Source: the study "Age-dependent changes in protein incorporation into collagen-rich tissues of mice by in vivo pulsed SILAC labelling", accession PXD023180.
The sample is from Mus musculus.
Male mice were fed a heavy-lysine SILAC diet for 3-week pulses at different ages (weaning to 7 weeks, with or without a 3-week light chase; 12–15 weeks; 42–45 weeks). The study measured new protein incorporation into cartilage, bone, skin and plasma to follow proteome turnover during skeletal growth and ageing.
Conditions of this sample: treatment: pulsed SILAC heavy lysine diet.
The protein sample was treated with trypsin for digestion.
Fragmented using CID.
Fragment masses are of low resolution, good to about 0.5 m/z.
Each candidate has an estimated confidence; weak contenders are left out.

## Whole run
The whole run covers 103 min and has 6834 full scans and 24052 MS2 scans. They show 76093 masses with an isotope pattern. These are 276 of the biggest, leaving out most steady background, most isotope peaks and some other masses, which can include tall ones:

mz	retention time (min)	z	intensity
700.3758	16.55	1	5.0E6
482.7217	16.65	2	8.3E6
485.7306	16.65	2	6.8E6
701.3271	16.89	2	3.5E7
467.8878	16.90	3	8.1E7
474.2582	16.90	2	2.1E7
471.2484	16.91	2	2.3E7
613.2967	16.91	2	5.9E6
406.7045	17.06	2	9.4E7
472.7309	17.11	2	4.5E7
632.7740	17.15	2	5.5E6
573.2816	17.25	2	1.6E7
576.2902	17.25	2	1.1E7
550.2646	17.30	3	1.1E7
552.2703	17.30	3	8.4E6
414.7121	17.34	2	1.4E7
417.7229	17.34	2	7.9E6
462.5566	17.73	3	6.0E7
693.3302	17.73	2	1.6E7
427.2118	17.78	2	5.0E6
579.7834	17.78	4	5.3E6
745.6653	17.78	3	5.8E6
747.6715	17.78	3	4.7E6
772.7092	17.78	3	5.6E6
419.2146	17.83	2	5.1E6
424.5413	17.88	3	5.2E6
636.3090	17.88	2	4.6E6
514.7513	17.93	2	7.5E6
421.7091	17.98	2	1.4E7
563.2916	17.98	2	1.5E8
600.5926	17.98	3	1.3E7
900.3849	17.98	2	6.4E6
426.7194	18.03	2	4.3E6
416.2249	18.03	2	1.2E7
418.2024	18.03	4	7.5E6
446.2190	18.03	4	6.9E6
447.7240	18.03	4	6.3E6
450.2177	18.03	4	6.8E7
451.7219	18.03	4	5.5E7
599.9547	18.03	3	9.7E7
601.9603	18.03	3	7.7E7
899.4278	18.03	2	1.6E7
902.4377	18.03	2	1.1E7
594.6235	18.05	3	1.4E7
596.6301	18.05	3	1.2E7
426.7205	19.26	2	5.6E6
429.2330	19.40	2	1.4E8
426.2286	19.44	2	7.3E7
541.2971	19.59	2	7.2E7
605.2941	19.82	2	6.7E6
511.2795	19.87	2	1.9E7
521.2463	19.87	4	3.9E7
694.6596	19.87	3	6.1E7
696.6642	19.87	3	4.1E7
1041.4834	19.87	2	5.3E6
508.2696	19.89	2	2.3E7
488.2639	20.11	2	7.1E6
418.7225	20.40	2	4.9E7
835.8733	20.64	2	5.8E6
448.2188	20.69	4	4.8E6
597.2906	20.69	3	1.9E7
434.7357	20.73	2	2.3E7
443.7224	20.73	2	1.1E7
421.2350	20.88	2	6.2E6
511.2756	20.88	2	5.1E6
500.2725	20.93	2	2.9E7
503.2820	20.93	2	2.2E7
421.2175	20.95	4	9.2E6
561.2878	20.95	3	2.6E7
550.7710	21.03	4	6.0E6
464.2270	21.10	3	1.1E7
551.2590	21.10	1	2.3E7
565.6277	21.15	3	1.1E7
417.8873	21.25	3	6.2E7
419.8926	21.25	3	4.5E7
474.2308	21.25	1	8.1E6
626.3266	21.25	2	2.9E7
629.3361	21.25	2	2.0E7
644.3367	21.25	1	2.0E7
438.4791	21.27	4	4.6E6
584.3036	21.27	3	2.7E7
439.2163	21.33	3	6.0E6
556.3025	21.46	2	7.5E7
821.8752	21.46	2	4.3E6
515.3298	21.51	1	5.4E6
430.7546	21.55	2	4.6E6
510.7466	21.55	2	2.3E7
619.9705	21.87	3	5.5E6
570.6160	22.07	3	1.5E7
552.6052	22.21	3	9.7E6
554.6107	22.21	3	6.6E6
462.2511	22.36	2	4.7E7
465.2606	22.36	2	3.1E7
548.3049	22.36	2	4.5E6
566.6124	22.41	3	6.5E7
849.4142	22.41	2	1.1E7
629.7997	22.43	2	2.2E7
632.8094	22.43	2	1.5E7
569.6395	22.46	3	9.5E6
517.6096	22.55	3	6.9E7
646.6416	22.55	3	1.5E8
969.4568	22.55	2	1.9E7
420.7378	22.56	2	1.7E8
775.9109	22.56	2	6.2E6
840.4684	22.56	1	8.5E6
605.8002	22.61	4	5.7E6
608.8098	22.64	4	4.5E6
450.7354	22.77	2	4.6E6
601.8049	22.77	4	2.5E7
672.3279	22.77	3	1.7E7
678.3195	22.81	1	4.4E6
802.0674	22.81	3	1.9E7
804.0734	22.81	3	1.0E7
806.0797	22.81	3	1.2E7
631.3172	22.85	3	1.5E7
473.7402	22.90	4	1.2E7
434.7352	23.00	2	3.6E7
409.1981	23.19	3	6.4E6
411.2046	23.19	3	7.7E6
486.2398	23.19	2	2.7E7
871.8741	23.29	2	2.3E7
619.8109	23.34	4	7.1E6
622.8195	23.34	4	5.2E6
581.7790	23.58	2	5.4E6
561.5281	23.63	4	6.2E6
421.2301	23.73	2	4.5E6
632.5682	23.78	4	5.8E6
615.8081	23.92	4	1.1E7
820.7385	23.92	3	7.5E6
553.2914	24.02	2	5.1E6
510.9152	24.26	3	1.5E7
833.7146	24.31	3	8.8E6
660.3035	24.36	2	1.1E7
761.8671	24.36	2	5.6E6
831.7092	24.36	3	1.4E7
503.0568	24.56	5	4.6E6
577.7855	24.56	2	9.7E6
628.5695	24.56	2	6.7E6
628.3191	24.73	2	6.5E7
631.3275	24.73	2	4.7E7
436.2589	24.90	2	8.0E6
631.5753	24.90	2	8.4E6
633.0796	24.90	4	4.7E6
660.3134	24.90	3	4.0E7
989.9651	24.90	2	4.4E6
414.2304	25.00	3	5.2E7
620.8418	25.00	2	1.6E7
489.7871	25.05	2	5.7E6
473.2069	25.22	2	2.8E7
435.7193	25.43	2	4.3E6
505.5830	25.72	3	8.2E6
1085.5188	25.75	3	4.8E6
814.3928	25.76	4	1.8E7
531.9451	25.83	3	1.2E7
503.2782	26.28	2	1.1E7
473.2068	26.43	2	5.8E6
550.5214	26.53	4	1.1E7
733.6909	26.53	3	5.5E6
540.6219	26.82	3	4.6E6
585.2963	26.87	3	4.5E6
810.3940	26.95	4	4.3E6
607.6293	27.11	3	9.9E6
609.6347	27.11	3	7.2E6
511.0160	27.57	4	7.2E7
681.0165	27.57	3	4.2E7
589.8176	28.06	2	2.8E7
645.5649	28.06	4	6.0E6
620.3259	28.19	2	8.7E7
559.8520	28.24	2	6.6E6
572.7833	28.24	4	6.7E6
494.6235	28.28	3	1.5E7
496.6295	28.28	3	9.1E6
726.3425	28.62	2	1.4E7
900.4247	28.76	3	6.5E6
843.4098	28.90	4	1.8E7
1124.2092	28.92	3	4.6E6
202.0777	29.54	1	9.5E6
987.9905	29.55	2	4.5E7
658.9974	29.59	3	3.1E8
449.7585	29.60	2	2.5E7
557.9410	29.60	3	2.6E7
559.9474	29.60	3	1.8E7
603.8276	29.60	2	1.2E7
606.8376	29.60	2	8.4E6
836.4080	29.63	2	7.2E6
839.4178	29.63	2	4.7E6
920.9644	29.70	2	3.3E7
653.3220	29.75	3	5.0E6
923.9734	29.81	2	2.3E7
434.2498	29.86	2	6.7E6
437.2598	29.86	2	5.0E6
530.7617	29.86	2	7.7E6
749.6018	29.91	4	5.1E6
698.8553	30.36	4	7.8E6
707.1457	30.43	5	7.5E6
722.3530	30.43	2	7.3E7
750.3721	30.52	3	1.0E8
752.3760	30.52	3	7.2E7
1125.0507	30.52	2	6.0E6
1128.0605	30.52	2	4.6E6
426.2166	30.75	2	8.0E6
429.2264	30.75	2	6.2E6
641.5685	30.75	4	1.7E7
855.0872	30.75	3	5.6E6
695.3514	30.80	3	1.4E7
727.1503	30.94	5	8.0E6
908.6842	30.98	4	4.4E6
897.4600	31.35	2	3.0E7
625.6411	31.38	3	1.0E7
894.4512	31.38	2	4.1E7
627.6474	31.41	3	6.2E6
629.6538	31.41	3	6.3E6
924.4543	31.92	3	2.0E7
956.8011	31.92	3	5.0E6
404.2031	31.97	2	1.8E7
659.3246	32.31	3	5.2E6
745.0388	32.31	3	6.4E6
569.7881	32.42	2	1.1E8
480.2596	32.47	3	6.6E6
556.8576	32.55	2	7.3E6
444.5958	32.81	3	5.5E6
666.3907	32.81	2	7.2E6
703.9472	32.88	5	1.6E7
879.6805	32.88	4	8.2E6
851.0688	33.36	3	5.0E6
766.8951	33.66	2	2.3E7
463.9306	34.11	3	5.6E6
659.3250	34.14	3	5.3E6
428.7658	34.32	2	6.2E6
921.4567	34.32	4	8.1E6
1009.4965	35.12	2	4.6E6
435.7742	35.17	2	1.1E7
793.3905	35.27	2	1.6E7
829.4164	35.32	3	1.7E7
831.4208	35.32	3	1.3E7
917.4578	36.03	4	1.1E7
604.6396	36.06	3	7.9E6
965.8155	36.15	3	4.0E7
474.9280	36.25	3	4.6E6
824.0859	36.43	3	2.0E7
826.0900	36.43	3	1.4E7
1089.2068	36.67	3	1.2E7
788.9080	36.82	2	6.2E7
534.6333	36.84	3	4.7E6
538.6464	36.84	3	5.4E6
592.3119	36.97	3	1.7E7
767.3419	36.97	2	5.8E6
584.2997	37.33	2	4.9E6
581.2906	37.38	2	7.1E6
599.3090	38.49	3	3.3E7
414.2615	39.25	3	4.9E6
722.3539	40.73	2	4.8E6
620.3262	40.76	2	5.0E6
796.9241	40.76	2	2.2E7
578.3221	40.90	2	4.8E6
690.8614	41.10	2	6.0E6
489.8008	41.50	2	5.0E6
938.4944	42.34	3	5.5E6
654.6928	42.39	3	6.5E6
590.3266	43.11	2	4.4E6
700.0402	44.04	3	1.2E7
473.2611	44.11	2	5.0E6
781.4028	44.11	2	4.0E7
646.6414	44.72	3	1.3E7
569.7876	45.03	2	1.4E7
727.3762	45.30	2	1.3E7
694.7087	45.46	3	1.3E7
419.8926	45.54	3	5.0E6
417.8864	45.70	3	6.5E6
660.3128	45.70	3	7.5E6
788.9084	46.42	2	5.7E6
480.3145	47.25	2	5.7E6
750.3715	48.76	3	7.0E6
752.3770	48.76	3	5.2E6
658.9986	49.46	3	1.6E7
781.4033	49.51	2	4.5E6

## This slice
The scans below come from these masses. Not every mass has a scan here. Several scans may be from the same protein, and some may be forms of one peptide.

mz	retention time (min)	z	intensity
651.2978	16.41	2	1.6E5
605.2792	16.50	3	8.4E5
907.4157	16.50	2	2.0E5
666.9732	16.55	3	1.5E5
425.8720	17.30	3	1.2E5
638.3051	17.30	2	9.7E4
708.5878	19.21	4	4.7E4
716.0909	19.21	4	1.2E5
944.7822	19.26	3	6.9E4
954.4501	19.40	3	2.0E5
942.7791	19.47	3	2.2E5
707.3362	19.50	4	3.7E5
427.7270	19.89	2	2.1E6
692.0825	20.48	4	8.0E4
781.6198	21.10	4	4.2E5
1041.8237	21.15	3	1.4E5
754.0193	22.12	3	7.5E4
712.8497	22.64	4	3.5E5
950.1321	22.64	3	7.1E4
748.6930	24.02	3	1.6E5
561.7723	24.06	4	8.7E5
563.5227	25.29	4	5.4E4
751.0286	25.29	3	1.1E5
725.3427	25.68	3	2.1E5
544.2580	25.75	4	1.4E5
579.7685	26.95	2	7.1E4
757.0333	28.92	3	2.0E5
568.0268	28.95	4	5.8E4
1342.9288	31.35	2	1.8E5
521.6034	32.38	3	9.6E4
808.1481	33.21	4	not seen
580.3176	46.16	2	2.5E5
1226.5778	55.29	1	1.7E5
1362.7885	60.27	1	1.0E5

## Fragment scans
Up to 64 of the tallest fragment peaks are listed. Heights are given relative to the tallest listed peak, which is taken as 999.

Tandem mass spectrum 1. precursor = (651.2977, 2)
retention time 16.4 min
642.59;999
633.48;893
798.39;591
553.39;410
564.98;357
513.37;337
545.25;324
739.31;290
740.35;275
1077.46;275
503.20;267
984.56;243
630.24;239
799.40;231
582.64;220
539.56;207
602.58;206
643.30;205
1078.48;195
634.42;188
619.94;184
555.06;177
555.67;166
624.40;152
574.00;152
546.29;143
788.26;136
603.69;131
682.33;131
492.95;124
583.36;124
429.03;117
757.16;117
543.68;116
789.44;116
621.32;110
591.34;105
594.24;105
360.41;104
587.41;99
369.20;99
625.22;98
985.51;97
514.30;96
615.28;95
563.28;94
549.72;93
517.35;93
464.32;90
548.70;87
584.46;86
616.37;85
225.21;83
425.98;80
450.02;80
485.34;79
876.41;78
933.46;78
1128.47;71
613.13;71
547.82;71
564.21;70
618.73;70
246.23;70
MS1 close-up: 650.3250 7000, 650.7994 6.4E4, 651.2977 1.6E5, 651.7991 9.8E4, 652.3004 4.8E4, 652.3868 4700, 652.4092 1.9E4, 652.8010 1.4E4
Assigned peaks:
642.59	parent-H2O++
545.25	y5
739.31	y7 or b8-H2O
1077.46	y11
1078.48	y11 13C
546.29	y5 13C
682.33	y6
757.16	b8
360.41	y3
369.20	b4
563.28	b6
225.21	b2
425.98	b5
876.41	y8
933.46	y9
Peptide: HSGSGHGHGQGQR, 99%

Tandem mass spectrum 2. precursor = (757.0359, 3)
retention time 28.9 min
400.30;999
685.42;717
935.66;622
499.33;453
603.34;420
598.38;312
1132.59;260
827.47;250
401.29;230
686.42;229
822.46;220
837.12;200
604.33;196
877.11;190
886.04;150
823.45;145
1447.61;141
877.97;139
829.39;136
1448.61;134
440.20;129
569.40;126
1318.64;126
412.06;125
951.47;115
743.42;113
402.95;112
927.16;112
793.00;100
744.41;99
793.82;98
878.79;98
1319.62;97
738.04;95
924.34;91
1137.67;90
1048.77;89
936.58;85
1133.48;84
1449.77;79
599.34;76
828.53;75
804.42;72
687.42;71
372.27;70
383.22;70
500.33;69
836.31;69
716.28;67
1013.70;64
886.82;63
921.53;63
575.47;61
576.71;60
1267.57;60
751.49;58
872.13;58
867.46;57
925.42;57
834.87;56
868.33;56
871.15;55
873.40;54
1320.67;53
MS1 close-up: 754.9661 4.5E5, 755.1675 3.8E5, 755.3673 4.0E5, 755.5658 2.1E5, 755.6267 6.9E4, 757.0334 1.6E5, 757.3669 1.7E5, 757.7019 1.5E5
Assigned peaks:
400.30	y3
685.42	y6
935.66	b17++
499.33	y4
603.34	b5
598.38	y5
1132.59	b10
827.47	b15-H2O++
401.29	y3 13C
686.42	y6 13C
822.46	y7
604.33	b5 13C
877.11	b16-H2O++
886.04	b16++
823.45	y7 13C
1447.61	b13
829.39	b7
1448.61	b13 13C
440.20	b4
569.40	y10++
1318.64	b12
951.47	y8
793.00	b14++
1319.62	b12 13C
1137.67	y10
1133.48	b10 13C
599.34	y5 13C
804.42	y7-H2O
383.22	y3-NH3
500.33	y4 13C
836.31	b15++
1013.70	y18++
Peptide: RSPVYPESSEGEEHSVVPQR, 99%

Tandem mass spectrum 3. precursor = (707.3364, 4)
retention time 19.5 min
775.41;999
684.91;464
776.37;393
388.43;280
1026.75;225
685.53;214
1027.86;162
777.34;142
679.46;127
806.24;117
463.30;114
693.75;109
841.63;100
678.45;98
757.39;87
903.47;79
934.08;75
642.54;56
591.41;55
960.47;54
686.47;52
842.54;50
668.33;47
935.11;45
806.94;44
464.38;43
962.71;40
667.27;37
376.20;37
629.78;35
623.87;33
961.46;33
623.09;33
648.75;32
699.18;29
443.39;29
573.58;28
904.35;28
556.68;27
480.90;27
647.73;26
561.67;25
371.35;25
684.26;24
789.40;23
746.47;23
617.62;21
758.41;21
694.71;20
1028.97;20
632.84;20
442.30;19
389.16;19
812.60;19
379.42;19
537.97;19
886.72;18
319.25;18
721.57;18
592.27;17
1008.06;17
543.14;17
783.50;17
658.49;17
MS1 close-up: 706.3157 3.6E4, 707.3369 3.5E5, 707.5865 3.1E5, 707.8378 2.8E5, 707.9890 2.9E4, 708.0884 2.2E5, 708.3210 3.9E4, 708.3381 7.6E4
Assigned peaks:
775.41	y8
684.91	b20+++
776.37	y8 13C
388.43	y8++
1026.75	b20++
806.24	b15++
463.30	y5
693.75	b13++
841.63	b16++
678.45	y7
757.39	y8-H2O
903.47	y9
934.08	b18++
591.41	y6
960.47	y10
962.71	b19++
376.20	y4
961.46	y10 13C
904.35	y9 13C
592.27	y6 13C
Peptide: GRPQGTSQDSSRQPQAGQGQPSQSGSGR, 99%

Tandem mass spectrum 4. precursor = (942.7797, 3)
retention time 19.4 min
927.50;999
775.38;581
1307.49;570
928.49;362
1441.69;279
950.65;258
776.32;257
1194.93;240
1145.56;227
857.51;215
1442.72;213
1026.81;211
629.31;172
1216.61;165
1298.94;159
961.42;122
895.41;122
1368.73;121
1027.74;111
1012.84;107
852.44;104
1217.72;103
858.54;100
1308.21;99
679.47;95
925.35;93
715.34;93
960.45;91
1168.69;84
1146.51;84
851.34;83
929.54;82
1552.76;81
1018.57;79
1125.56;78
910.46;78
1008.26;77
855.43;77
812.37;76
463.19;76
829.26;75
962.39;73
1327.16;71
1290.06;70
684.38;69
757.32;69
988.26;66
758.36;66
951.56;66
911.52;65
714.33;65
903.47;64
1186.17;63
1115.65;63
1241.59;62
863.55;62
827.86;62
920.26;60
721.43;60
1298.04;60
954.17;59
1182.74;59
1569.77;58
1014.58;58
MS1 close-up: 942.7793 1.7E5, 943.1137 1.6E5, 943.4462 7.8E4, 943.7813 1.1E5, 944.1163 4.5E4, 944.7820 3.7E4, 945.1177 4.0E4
Same neutral mass as scan 3, at another charge and at about the same time. Shared peaks include that scan's b20++, y5, y8, y9 and y10.
Assigned peaks:
927.50	b9
775.38	y8
1307.49	y26++
928.49	b9 13C
1441.69	y15
950.65	y19++
776.32	y8 13C
1194.93	y24++
1145.56	y12
1442.72	y15 13C
1026.81	b20++
629.31	b12++
1216.61	y13
1368.73	b13-NH3
1217.72	y13 13C
715.34	y21+++
960.45	y10
1146.51	y12 13C
1552.76	y16-NH3
910.46	b9-NH3
1008.26	y20++
812.37	b8
463.19	y5
684.38	b7
757.32	y8-H2O
903.47	y9
1115.65	y22++
863.55	y17++
721.43	y15++
1182.74	b23++
1569.77	y16
1014.58	b10
Peptide: GRPQGTSQDSSRQPQAGQGQPSQSGSGR, 99%

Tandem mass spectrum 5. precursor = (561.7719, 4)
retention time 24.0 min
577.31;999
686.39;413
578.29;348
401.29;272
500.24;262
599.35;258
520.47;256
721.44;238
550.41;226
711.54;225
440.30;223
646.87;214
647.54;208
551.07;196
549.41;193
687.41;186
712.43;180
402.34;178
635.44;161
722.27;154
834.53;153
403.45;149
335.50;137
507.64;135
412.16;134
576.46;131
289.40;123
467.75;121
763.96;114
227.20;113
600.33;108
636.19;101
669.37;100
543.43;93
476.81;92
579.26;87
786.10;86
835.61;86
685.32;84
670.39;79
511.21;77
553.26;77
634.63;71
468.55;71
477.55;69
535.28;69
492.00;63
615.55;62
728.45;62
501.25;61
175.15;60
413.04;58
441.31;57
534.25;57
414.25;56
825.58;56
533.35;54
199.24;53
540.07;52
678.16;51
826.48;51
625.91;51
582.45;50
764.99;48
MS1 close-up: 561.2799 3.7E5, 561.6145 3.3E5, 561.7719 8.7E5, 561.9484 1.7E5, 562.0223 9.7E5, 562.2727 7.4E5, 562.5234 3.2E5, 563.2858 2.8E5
Assigned peaks:
577.31	b5
686.39	y6
578.29	b5 13C
401.29	y3
500.24	y4
599.35	y5
721.44	y13++
711.54	b13++
440.30	b4
646.87	b12++
687.41	y6 13C
834.53	y15++
289.40	b5++
600.33	y5 13C
476.81	y8++
786.10	y14++
501.25	y4 13C
175.15	y1
441.31	b4 13C
Peptide: RSPVHPESSEGEEHSVVPER, 99%

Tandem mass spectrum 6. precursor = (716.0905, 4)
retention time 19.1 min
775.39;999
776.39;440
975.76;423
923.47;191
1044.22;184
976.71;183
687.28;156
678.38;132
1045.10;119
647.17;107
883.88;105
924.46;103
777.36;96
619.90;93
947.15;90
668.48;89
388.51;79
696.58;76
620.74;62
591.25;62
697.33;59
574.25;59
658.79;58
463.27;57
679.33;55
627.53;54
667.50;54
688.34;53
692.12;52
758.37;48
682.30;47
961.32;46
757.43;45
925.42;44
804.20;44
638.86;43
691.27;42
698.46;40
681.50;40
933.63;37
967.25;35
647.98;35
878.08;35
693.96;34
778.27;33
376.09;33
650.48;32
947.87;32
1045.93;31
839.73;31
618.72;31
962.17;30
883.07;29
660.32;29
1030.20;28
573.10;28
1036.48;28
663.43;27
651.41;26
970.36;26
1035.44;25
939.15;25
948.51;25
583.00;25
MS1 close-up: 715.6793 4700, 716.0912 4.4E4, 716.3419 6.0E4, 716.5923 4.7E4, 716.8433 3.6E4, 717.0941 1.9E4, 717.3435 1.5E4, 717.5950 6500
Assigned peaks:
775.39	y8
776.39	y8 13C
975.76	b19++
923.47	b9
1044.22	b20++
678.38	y7
647.17	y19+++
883.88	y26+++
924.46	b9 13C
947.15	b18++
591.25	y6
574.25	y6-NH3
463.27	y5
679.33	y7 13C
660.32	y7-H2O
Peptide: GRPQGPSQDSSRQPQASQGHPSQSGSGR, 99%

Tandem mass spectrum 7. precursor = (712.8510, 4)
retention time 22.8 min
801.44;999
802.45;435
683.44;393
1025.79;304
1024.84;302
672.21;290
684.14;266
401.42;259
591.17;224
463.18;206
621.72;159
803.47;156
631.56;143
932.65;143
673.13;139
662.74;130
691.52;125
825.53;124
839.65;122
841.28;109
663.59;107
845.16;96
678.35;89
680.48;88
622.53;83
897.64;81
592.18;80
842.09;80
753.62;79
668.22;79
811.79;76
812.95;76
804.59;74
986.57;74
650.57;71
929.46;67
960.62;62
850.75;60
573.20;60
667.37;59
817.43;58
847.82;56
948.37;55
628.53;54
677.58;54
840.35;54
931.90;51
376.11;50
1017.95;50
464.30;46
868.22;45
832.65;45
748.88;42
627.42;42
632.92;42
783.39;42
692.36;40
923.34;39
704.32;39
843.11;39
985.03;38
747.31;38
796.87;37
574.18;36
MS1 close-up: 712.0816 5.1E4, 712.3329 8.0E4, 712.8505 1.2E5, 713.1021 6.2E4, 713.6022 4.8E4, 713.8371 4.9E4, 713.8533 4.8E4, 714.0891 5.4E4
Assigned peaks:
801.44	y8
802.45	y8 13C
683.44	b20+++
1024.84	b20++
401.42	y8++
591.17	y6
463.18	y5
621.72	b18+++ or y13++
691.52	b13++
839.65	b16++
680.48	b7
592.18	y6 13C
986.57	y10
929.46	y9
960.62	b19++
931.90	b18++
376.11	y4
464.30	y5 13C
783.39	y8-H2O
923.34	b9
704.32	y7
Peptide: GRPQGPSQDSSRQPQAGQGQPLQSGSGR, 99%

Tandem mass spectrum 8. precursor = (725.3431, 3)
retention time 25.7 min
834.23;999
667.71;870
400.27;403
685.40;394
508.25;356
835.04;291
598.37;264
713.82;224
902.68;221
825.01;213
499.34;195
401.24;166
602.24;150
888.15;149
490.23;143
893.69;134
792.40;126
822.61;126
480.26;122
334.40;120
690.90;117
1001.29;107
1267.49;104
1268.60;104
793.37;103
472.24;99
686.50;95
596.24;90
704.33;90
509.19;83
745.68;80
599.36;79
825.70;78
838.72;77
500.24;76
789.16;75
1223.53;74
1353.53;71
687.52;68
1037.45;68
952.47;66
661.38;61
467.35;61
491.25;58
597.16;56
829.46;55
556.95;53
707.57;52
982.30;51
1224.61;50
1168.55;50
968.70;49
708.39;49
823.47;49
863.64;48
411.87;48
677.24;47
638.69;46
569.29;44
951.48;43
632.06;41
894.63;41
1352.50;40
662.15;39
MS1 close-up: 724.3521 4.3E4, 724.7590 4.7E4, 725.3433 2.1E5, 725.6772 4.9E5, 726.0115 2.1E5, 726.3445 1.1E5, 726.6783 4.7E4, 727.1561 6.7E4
Assigned peaks:
834.23	y15++
400.27	y3
685.40	y6
508.25	b5
598.37	y5
902.68	y16++
825.01	y15-H2O++
499.34	y4
602.24	y16+++
888.15	b17++
490.23	b5-H2O
822.61	y7
480.26	a5
686.50	y6 13C
509.19	b5 13C
599.36	y5 13C
500.24	y4 13C
1223.53	b12
1353.53	y12
1037.45	b10
491.25	b5-H2O 13C
829.46	b16-H2O++
1224.61	b12 13C
823.47	y7 13C
569.29	y10++
951.48	y8
1352.50	b13
Peptide: SSPVHPESSEGEEHSVVPQR, 99%

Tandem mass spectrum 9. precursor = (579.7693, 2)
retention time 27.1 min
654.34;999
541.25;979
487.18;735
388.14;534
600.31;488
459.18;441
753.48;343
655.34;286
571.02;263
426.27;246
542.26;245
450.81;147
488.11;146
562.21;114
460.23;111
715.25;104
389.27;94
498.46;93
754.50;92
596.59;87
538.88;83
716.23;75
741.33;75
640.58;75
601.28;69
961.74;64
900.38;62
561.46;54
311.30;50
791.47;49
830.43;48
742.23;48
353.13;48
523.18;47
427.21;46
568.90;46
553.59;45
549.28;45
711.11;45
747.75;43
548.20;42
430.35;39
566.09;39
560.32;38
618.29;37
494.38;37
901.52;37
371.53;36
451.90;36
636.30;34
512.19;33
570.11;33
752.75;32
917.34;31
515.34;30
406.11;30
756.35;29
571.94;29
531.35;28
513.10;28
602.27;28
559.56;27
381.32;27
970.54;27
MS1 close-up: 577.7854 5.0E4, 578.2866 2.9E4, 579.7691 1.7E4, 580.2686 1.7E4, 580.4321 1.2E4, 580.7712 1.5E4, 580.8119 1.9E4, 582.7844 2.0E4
Assigned peaks:
654.34	y6
541.25	y5
487.18	b4-H2O
388.14	b3-H2O
600.31	b5-H2O
753.48	y7
655.34	y6 13C
571.02	parent-H2O++
426.27	y4
542.26	y5 13C
450.81	y8++
488.11	b4-H2O 13C
715.25	b6-H2O
389.27	b3-H2O 13C
754.50	y7 13C
601.28	b5-H2O 13C
900.38	y8
311.30	y3
830.43	b7-H2O
523.18	y5-H2O
427.21	y4 13C
618.29	b5
901.52	y8 13C
636.30	y6-H2O
917.34	b8-H2O
406.11	b3
Peptide: EEM(ox)VLDDSAK(+6), 99%

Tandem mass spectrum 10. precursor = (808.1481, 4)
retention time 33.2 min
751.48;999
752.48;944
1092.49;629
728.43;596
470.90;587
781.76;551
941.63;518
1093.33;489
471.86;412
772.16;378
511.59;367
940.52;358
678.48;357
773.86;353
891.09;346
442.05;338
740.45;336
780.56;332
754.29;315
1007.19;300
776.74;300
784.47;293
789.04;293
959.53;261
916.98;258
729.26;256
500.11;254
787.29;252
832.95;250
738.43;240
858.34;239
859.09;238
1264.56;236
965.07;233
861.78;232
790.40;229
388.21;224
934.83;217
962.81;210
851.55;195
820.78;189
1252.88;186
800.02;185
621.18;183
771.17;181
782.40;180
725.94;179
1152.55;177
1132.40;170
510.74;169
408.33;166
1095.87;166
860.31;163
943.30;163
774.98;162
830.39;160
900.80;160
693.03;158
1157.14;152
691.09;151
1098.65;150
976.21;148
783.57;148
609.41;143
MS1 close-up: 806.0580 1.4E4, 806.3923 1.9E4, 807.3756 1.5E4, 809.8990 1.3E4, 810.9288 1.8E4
Assigned peaks: -
Peptide: unidentified

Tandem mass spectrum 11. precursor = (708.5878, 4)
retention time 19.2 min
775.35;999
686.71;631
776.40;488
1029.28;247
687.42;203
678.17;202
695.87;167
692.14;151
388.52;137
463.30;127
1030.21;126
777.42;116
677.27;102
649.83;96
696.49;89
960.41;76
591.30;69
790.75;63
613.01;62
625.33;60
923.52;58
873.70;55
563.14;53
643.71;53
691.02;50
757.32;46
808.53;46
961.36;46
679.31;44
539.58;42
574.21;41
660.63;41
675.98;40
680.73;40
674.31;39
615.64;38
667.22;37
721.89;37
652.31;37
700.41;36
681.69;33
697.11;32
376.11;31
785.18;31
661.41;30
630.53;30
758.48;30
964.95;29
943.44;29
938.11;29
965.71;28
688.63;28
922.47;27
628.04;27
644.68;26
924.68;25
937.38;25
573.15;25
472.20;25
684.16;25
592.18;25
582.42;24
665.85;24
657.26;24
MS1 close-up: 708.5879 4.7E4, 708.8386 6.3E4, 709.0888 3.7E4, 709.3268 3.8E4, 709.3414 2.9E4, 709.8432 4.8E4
Assigned peaks:
775.35	y8
686.71	b20+++
776.40	y8 13C
1029.28	b20++
678.17	y7
695.87	b13++
388.52	y8++
463.30	y5
960.41	y10
591.30	y6
923.52	b9
961.36	y10 13C
679.31	y7 13C
376.11	y4
924.68	b9 13C
592.18	y6 13C
Peptide: GRPQGPSQDSSRHPQAGQGQPSQSGSGR, 99%

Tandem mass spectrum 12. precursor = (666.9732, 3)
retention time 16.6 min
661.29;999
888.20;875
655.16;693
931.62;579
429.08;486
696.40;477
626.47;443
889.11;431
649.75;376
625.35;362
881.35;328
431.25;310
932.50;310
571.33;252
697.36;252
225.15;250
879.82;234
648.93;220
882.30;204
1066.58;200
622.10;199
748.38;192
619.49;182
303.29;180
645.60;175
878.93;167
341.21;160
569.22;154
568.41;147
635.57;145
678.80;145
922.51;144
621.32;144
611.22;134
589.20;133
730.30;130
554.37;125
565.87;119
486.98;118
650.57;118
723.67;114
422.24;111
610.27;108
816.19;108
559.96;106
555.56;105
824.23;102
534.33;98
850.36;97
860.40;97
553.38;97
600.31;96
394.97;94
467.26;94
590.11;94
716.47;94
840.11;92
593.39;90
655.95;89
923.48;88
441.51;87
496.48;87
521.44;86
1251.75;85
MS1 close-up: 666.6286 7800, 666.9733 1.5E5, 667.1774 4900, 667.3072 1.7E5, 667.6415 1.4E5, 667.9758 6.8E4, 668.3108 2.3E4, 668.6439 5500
Assigned peaks:
661.29	parent-H2O+++
888.20	y18++
931.62	y19++
696.40	y6
626.47	y12++
625.35	y5
881.35	y8
431.25	y3
697.36	y6 13C
225.15	b2
882.30	y8 13C
1066.58	y10
748.38	b8
303.29	y2
341.21	a4
568.41	y4
678.80	b15-H2O++
922.51	y19-H2O++
611.22	b7
730.30	b8-H2O
554.37	b6
486.98	b11-H2O++
723.67	y14++
816.19	y16++
559.96	b12++
467.26	b10++
716.47	b16++
840.11	b18-H2O++
441.51	y8++
1251.75	y12
Peptide: HSGSGQGHGQGQGQAGHQQR, 99%

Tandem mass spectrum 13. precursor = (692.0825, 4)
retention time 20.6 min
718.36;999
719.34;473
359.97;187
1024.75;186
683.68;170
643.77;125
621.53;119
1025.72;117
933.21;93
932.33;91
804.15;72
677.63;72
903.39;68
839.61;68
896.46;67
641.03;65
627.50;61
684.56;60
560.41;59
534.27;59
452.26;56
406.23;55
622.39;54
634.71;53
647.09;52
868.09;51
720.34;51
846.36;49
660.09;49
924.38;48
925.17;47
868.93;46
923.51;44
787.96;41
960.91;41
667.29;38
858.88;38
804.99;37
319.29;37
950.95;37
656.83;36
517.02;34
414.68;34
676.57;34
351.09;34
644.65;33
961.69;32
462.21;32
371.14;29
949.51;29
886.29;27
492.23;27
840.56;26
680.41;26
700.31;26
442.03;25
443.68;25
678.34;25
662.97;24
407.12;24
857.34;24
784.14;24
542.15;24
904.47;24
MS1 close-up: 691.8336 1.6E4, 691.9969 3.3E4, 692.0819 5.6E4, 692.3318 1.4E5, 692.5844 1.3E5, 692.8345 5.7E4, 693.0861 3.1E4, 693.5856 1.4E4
Assigned peaks:
718.36	y7
719.34	y7 13C
359.97	y7++
1024.75	b20++
683.68	b20+++
932.33	b18++
903.39	y9
534.27	y5
406.23	y4
846.36	y8
680.41	b7
700.31	y7-H2O
904.47	y9 13C
Peptide: GRPQGPSQDSSRQPQAGQGQPSQSGSR, 99%

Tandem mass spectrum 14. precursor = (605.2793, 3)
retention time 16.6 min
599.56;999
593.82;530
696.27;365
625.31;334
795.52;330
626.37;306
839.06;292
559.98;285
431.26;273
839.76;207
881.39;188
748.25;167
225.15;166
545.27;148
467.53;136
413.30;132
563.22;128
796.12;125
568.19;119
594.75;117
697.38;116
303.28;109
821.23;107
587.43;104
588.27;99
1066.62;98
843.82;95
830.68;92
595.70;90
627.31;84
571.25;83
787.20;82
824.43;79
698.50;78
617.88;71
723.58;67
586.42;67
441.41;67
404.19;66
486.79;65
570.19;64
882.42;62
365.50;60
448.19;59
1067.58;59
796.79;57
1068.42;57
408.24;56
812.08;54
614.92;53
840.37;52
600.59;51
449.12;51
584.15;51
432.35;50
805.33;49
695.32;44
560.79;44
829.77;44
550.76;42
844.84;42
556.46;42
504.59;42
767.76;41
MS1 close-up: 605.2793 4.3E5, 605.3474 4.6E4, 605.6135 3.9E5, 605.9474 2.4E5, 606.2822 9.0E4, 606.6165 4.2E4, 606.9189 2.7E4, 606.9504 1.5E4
Assigned peaks:
599.56	parent-H2O+++
696.27	y6
625.31	y5
795.52	y16++
839.06	y17++
559.98	b12++ or y17+++
431.26	y3
881.39	y8
748.25	b8
225.15	b2
545.27	b6-H2O
467.53	b10++
563.22	b6
568.19	y4
697.38	y6 13C
303.28	y2
1066.62	y10
824.43	y7
723.58	y14++
882.42	y8 13C
1067.58	y10 13C
408.24	b5-H2O
432.35	y3 13C
805.33	b9
Peptide: HSGSGHGQGQGQAGHQQR, 99%

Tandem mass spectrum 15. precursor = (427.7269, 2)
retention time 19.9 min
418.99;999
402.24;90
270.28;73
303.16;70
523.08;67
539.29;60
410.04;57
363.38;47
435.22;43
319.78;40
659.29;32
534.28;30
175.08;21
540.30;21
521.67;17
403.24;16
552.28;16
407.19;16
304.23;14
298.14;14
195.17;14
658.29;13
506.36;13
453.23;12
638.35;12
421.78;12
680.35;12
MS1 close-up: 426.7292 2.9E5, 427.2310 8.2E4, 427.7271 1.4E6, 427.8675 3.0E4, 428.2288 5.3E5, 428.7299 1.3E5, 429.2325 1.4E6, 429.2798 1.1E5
Assigned peaks:
418.99	parent-H2O++
402.24	y3
270.28	y4++
303.16	y2
539.29	y4
363.38	y6++
435.22	b4-H2O
319.78	y5++
534.28	b5-H2O
175.08	y1
540.30	y4 13C
403.24	y3 13C
552.28	b5
453.23	b4
680.35	b6
Peptide: ESVHVQR, 99%

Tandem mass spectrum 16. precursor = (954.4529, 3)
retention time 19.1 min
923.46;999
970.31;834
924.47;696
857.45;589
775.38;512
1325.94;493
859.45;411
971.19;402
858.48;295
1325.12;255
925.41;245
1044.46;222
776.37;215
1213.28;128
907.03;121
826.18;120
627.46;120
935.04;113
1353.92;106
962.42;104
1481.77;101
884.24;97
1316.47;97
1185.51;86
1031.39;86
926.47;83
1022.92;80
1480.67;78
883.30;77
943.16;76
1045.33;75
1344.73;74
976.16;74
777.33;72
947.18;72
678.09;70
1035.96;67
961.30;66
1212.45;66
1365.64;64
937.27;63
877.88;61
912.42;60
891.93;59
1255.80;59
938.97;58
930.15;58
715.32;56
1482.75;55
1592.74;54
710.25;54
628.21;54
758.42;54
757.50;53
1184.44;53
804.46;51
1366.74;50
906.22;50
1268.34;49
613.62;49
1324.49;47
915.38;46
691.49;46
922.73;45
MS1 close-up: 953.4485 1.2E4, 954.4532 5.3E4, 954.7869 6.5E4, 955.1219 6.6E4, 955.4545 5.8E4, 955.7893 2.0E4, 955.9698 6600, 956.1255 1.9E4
Same neutral mass as scan 6, in a different charge state and at about the same time. Recurring here: scan 6's b9, b18++, b20++ and y8.
Assigned peaks:
923.46	b9
970.31	y19++
924.47	b9 13C
775.38	y8
1044.46	b20++
776.37	y8 13C
627.46	b12++
1480.67	y15
947.18	b18++
1365.64	y14-H2O
912.42	y9
758.42	y8-NH3
1184.44	y12
1366.74	y14-H2O 13C
691.49	b13++
Peptide: GRPQGPSQDSSRQPQASQGHPSQSGSGR, 90%

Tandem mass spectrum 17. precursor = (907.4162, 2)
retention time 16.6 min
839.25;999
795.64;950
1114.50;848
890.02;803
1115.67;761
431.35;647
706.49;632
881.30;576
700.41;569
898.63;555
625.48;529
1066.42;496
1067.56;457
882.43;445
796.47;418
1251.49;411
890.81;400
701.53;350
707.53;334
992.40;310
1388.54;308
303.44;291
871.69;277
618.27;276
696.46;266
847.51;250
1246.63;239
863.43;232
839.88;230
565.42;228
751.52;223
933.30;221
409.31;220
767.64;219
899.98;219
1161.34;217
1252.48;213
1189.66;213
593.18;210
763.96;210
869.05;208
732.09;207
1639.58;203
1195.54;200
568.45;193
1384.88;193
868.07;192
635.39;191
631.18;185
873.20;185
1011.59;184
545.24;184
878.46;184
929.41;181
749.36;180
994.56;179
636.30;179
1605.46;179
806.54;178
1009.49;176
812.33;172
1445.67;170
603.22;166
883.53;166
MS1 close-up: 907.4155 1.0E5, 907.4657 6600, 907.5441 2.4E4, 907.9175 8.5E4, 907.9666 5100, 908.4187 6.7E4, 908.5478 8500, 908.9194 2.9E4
The same neutral mass as scan 14, at another charge and at about the same time. The peaks in common include scan 14's y3, y4, y5, y6, y8, y10, y16++ and y17++.
Assigned peaks:
839.25	y17++
795.64	y16++
431.35	y3
881.30	y8
898.63	parent-H2O++
625.48	y5
1066.42	y10
1251.49	y12
1388.54	y13
696.46	y6
1246.63	b14
863.43	y8-H2O
933.30	b10
1252.48	y12 13C
1189.66	b13
1639.58	b17
568.45	y4
545.24	b6-H2O
806.54	y7-H2O
1009.49	y9
1445.67	y14
Peptide: HSGSGHGQGQGQAGHQQR, 99%

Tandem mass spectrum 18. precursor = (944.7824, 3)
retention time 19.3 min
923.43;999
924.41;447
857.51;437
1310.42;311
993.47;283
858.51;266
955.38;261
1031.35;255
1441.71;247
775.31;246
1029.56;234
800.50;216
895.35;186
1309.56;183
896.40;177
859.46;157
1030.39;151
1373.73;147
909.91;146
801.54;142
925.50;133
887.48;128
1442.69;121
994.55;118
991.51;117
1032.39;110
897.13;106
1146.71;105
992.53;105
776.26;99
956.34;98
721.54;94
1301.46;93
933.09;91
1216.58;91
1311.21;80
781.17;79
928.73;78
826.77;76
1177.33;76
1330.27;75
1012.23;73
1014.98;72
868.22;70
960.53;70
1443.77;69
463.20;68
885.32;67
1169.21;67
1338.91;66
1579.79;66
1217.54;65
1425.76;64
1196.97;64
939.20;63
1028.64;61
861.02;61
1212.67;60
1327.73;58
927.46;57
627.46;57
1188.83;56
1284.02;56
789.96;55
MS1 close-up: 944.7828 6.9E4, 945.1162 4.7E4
Assigned peaks:
923.43	b9
924.41	b9 13C
993.47	b10-NH3
955.38	y19++
1441.71	y15
775.31	y8
895.35	a9
1309.56	y26++
1373.73	b13-NH3
1442.69	y15 13C
994.55	b10-NH3 13C
776.26	y8 13C
721.54	y15++
1216.58	y13
868.22	y17++
960.53	y10
463.20	y5
885.32	y9-H2O
1217.54	y13 13C
1196.97	y24++
927.46	b18-H2O++
627.46	b12++
789.96	y16++
Peptide: GRPQGPSQDSSRHPQAGQGQPSQSGSGR with an M+1 precursor, 70% / GRPEGPSQDSSRHPQAGQGQPSQSGSGR, 20%

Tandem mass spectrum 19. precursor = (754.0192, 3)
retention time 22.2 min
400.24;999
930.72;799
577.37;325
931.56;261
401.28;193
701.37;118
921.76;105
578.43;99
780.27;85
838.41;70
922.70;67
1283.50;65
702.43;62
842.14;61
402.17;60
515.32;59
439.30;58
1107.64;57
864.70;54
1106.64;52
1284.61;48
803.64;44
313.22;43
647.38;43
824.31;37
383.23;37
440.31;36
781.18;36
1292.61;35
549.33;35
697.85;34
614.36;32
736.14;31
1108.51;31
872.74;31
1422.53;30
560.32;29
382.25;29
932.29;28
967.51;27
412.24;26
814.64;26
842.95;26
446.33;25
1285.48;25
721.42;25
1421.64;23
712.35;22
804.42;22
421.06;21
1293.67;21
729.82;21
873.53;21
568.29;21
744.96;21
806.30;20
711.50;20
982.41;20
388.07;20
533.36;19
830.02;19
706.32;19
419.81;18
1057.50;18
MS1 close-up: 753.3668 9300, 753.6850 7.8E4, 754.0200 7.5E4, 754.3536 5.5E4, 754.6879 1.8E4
Assigned peaks:
400.24	y3
930.72	b17++
577.37	b5 or y10++
401.28	y3 13C
701.37	y6
921.76	b17-H2O++ or b17-NH3++
780.27	b14++
838.41	y7
842.14	y15++
515.32	y4
1106.64	b10
313.22	a3
383.23	y3-NH3
1292.61	b12
614.36	y5
560.32	b5-NH3
382.25	y3-H2O
967.51	y8
1421.64	b13
1293.67	b12 13C
Peptide: RSPVHPESSEGEEHSVDPQR with an M+1 precursor, 99%

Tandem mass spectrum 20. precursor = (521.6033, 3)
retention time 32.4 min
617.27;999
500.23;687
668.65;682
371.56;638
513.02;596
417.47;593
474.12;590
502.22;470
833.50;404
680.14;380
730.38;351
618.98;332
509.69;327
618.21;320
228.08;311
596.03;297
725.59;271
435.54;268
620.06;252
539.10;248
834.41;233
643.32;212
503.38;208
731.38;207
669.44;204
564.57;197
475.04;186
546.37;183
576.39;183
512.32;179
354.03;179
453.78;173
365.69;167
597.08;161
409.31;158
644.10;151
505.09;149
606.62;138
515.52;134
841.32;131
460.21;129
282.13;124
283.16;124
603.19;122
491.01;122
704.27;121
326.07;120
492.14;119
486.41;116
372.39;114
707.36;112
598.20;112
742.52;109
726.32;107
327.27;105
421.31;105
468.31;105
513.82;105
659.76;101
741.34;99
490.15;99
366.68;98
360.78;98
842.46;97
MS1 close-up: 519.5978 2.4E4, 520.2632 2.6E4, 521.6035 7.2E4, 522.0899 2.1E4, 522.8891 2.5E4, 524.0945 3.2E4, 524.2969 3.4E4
Assigned peaks:
617.27	y5
668.65	y11++
417.47	b7++
474.12	b8++
502.22	y4
833.50	b7
730.38	y6
618.98	y10++
618.21	y5 13C
228.08	b2
725.59	y12++
834.41	b7 13C
503.38	y4 13C
731.38	y6 13C
365.69	y6++
282.13	y2-H2O
Peptide: LNVK(+6)NEELDAMM(ox)K(+6), 70% / LNVK(+6)NEELDAM(ox)MK(+6), 25%

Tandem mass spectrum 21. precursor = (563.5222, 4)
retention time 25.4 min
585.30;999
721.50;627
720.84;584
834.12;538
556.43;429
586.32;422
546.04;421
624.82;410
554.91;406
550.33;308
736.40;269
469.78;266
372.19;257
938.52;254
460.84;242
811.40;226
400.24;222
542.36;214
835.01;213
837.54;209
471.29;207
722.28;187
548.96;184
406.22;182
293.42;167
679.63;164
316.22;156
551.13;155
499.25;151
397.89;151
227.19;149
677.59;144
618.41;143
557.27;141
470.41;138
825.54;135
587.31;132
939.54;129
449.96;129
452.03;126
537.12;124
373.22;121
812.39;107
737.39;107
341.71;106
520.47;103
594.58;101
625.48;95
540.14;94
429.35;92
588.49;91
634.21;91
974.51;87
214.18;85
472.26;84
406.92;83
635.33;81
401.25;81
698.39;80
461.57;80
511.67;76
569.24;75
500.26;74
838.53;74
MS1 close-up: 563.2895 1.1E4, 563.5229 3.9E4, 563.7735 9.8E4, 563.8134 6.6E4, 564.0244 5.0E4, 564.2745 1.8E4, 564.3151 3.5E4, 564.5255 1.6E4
Assigned peaks:
585.30	b5
720.84	y13++
834.12	y15++
556.43	y15+++
624.82	y11-H2O++
372.19	b3
811.40	b7
400.24	y3
471.29	b4
406.22	b7++
499.25	y4
677.59	y12++
449.96	b8++
812.39	b7 13C
341.71	b6++
472.26	b4 13C
401.25	y3 13C
569.24	y10++
Peptide: RSQVNPESSEGEEHSVVPQR, 99%

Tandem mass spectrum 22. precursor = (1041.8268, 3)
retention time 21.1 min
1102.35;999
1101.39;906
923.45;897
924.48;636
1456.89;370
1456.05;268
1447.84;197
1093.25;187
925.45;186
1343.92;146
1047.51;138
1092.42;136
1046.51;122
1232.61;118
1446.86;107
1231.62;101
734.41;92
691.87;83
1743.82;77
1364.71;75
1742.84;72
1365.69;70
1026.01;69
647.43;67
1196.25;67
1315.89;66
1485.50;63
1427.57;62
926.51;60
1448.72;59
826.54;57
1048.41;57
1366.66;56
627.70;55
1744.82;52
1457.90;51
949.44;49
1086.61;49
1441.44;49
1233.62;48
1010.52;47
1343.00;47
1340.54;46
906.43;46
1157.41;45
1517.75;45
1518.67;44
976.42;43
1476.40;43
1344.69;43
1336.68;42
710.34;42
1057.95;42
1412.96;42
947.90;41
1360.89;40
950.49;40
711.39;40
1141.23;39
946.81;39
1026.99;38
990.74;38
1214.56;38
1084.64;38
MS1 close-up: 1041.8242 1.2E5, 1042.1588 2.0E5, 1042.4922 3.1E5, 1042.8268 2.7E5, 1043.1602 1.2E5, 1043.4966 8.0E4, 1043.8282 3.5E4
Assigned peaks:
1101.39	y22++
923.45	b9
924.48	b9 13C
1456.05	y29++
1092.42	y22-H2O++ or y22-NH3++
1046.51	y11
1446.86	y15 or y29-H2O++
1231.62	y13
734.41	y8
1743.82	y18 13C
1364.71	b13-NH3
1742.84	y18
1365.69	b13-NH3 13C
647.43	y7
949.44	y10
1010.52	b10
906.43	b9-NH3
1517.75	y16
1518.67	y16 13C
1214.56	y13-NH3
Peptide: GRPQGPSQDSSRQPQASQGQPSQSGSGSSPR, 90%

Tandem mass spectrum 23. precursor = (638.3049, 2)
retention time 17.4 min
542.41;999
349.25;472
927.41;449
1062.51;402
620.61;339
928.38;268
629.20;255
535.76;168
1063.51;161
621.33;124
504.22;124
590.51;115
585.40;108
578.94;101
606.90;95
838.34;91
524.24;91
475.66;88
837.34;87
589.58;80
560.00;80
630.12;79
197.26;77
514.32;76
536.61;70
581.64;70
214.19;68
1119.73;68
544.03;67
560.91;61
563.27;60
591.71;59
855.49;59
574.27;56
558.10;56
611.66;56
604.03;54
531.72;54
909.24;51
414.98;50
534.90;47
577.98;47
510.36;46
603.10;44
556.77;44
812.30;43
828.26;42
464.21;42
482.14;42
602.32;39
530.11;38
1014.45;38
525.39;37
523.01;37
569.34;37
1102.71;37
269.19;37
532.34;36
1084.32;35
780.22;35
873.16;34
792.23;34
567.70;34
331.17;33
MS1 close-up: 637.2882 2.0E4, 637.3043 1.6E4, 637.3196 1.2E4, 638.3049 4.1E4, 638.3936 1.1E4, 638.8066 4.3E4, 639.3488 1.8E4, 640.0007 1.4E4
Compared with scan 4, the neutral mass is about 1550.72 Da lighter. Recurring here: scan 4's b8, b9 and b10.
Assigned peaks:
542.41	b11-H2O++
349.25	y3
927.41	b9
1062.51	y10
928.38	b9 13C
629.20	parent-H2O++
1063.51	y10 13C
837.34	y8
214.19	b2
574.27	y5-H2O
812.30	b8
464.21	y4
1014.45	b10
569.34	a6
780.22	y7
Peptide: GRPQGTSQDSSR, 99%

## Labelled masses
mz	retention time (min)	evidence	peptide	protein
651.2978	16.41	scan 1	HSGSGHGHGQGQR	Flg2
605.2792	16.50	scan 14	HSGSGHGQGQGQAGHQQR	Flg2
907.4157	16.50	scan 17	HSGSGHGQGQGQAGHQQR	Flg2
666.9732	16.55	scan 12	HSGSGQGHGQGQGQAGHQQR	Flg2
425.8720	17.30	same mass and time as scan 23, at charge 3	GRPQGTSQDSSR	Flg2
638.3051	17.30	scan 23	GRPQGTSQDSSR	Flg2
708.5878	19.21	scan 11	GRPQGPSQDSSRHPQAGQGQPSQSGSGR	Flg2
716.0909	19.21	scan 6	GRPQGPSQDSSRQPQASQGHPSQSGSGR	Flg2
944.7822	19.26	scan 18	GRPQGPSQDSSRHPQAGQGQPSQSGSGR with an M+1 precursor (uncertain)	Flg2, if the peptide is right
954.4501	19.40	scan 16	GRPQGPSQDSSRQPQASQGHPSQSGSGR	Flg2
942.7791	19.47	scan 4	GRPQGTSQDSSRQPQAGQGQPSQSGSGR	Flg2
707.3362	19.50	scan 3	GRPQGTSQDSSRQPQAGQGQPSQSGSGR	Flg2
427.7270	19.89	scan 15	ESVHVQR	Flg2
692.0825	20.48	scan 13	GRPQGPSQDSSRQPQAGQGQPSQSGSR	Flg2
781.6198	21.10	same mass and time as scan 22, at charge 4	GRPQGPSQDSSRQPQASQGQPSQSGSGSSPR	Flg2
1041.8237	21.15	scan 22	GRPQGPSQDSSRQPQASQGQPSQSGSGSSPR	Flg2
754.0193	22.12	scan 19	RSPVHPESSEGEEHSVDPQR with an M+1 precursor	Flg2
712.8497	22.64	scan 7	GRPQGPSQDSSRQPQAGQGQPLQSGSGR	Flg2
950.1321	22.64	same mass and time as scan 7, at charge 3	GRPQGPSQDSSRQPQAGQGQPLQSGSGR	Flg2
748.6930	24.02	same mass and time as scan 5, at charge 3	RSPVHPESSEGEEHSVVPER	Flg2
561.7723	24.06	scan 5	RSPVHPESSEGEEHSVVPER	Flg2
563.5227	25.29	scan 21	RSQVNPESSEGEEHSVVPQR	Flg2
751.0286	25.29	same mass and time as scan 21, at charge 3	RSQVNPESSEGEEHSVVPQR	Flg2
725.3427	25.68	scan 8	SSPVHPESSEGEEHSVVPQR	Flg2
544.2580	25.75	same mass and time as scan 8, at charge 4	SSPVHPESSEGEEHSVVPQR	Flg2
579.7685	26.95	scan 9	EEM(ox)VLDDSAK(+6)	Atp2a1
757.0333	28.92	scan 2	RSPVYPESSEGEEHSVVPQR	Flg2
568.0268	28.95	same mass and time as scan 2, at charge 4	RSPVYPESSEGEEHSVVPQR	Flg2
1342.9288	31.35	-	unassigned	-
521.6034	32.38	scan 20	LNVK(+6)NEELDAMM(ox)K(+6) (site uncertain)	Myl11
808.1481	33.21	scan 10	unassigned	-
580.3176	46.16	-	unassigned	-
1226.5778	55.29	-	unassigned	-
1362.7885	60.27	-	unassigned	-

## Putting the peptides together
- Scans 1, 2, 3, 4, 5, 6, 7, 8, 11, 12, 13, 14, 15, 16, 17, 19, 21, 22 and 23: 16 peptides of Filaggrin family member 2 (Flg2, A0AAA9WWH7). These scans cover residues 1327-1346, 1688-1718, 1739-1756, 1764-1791, 1918-1945, 1969-1981, 3067-3086, 3593-3612, 3671-3690, 3749-3768, 4691-4710, 4972-4998, 5433-5439, 5516-5543 and 5984-6011 of its 6708 residues. Scan 18 may belong here too.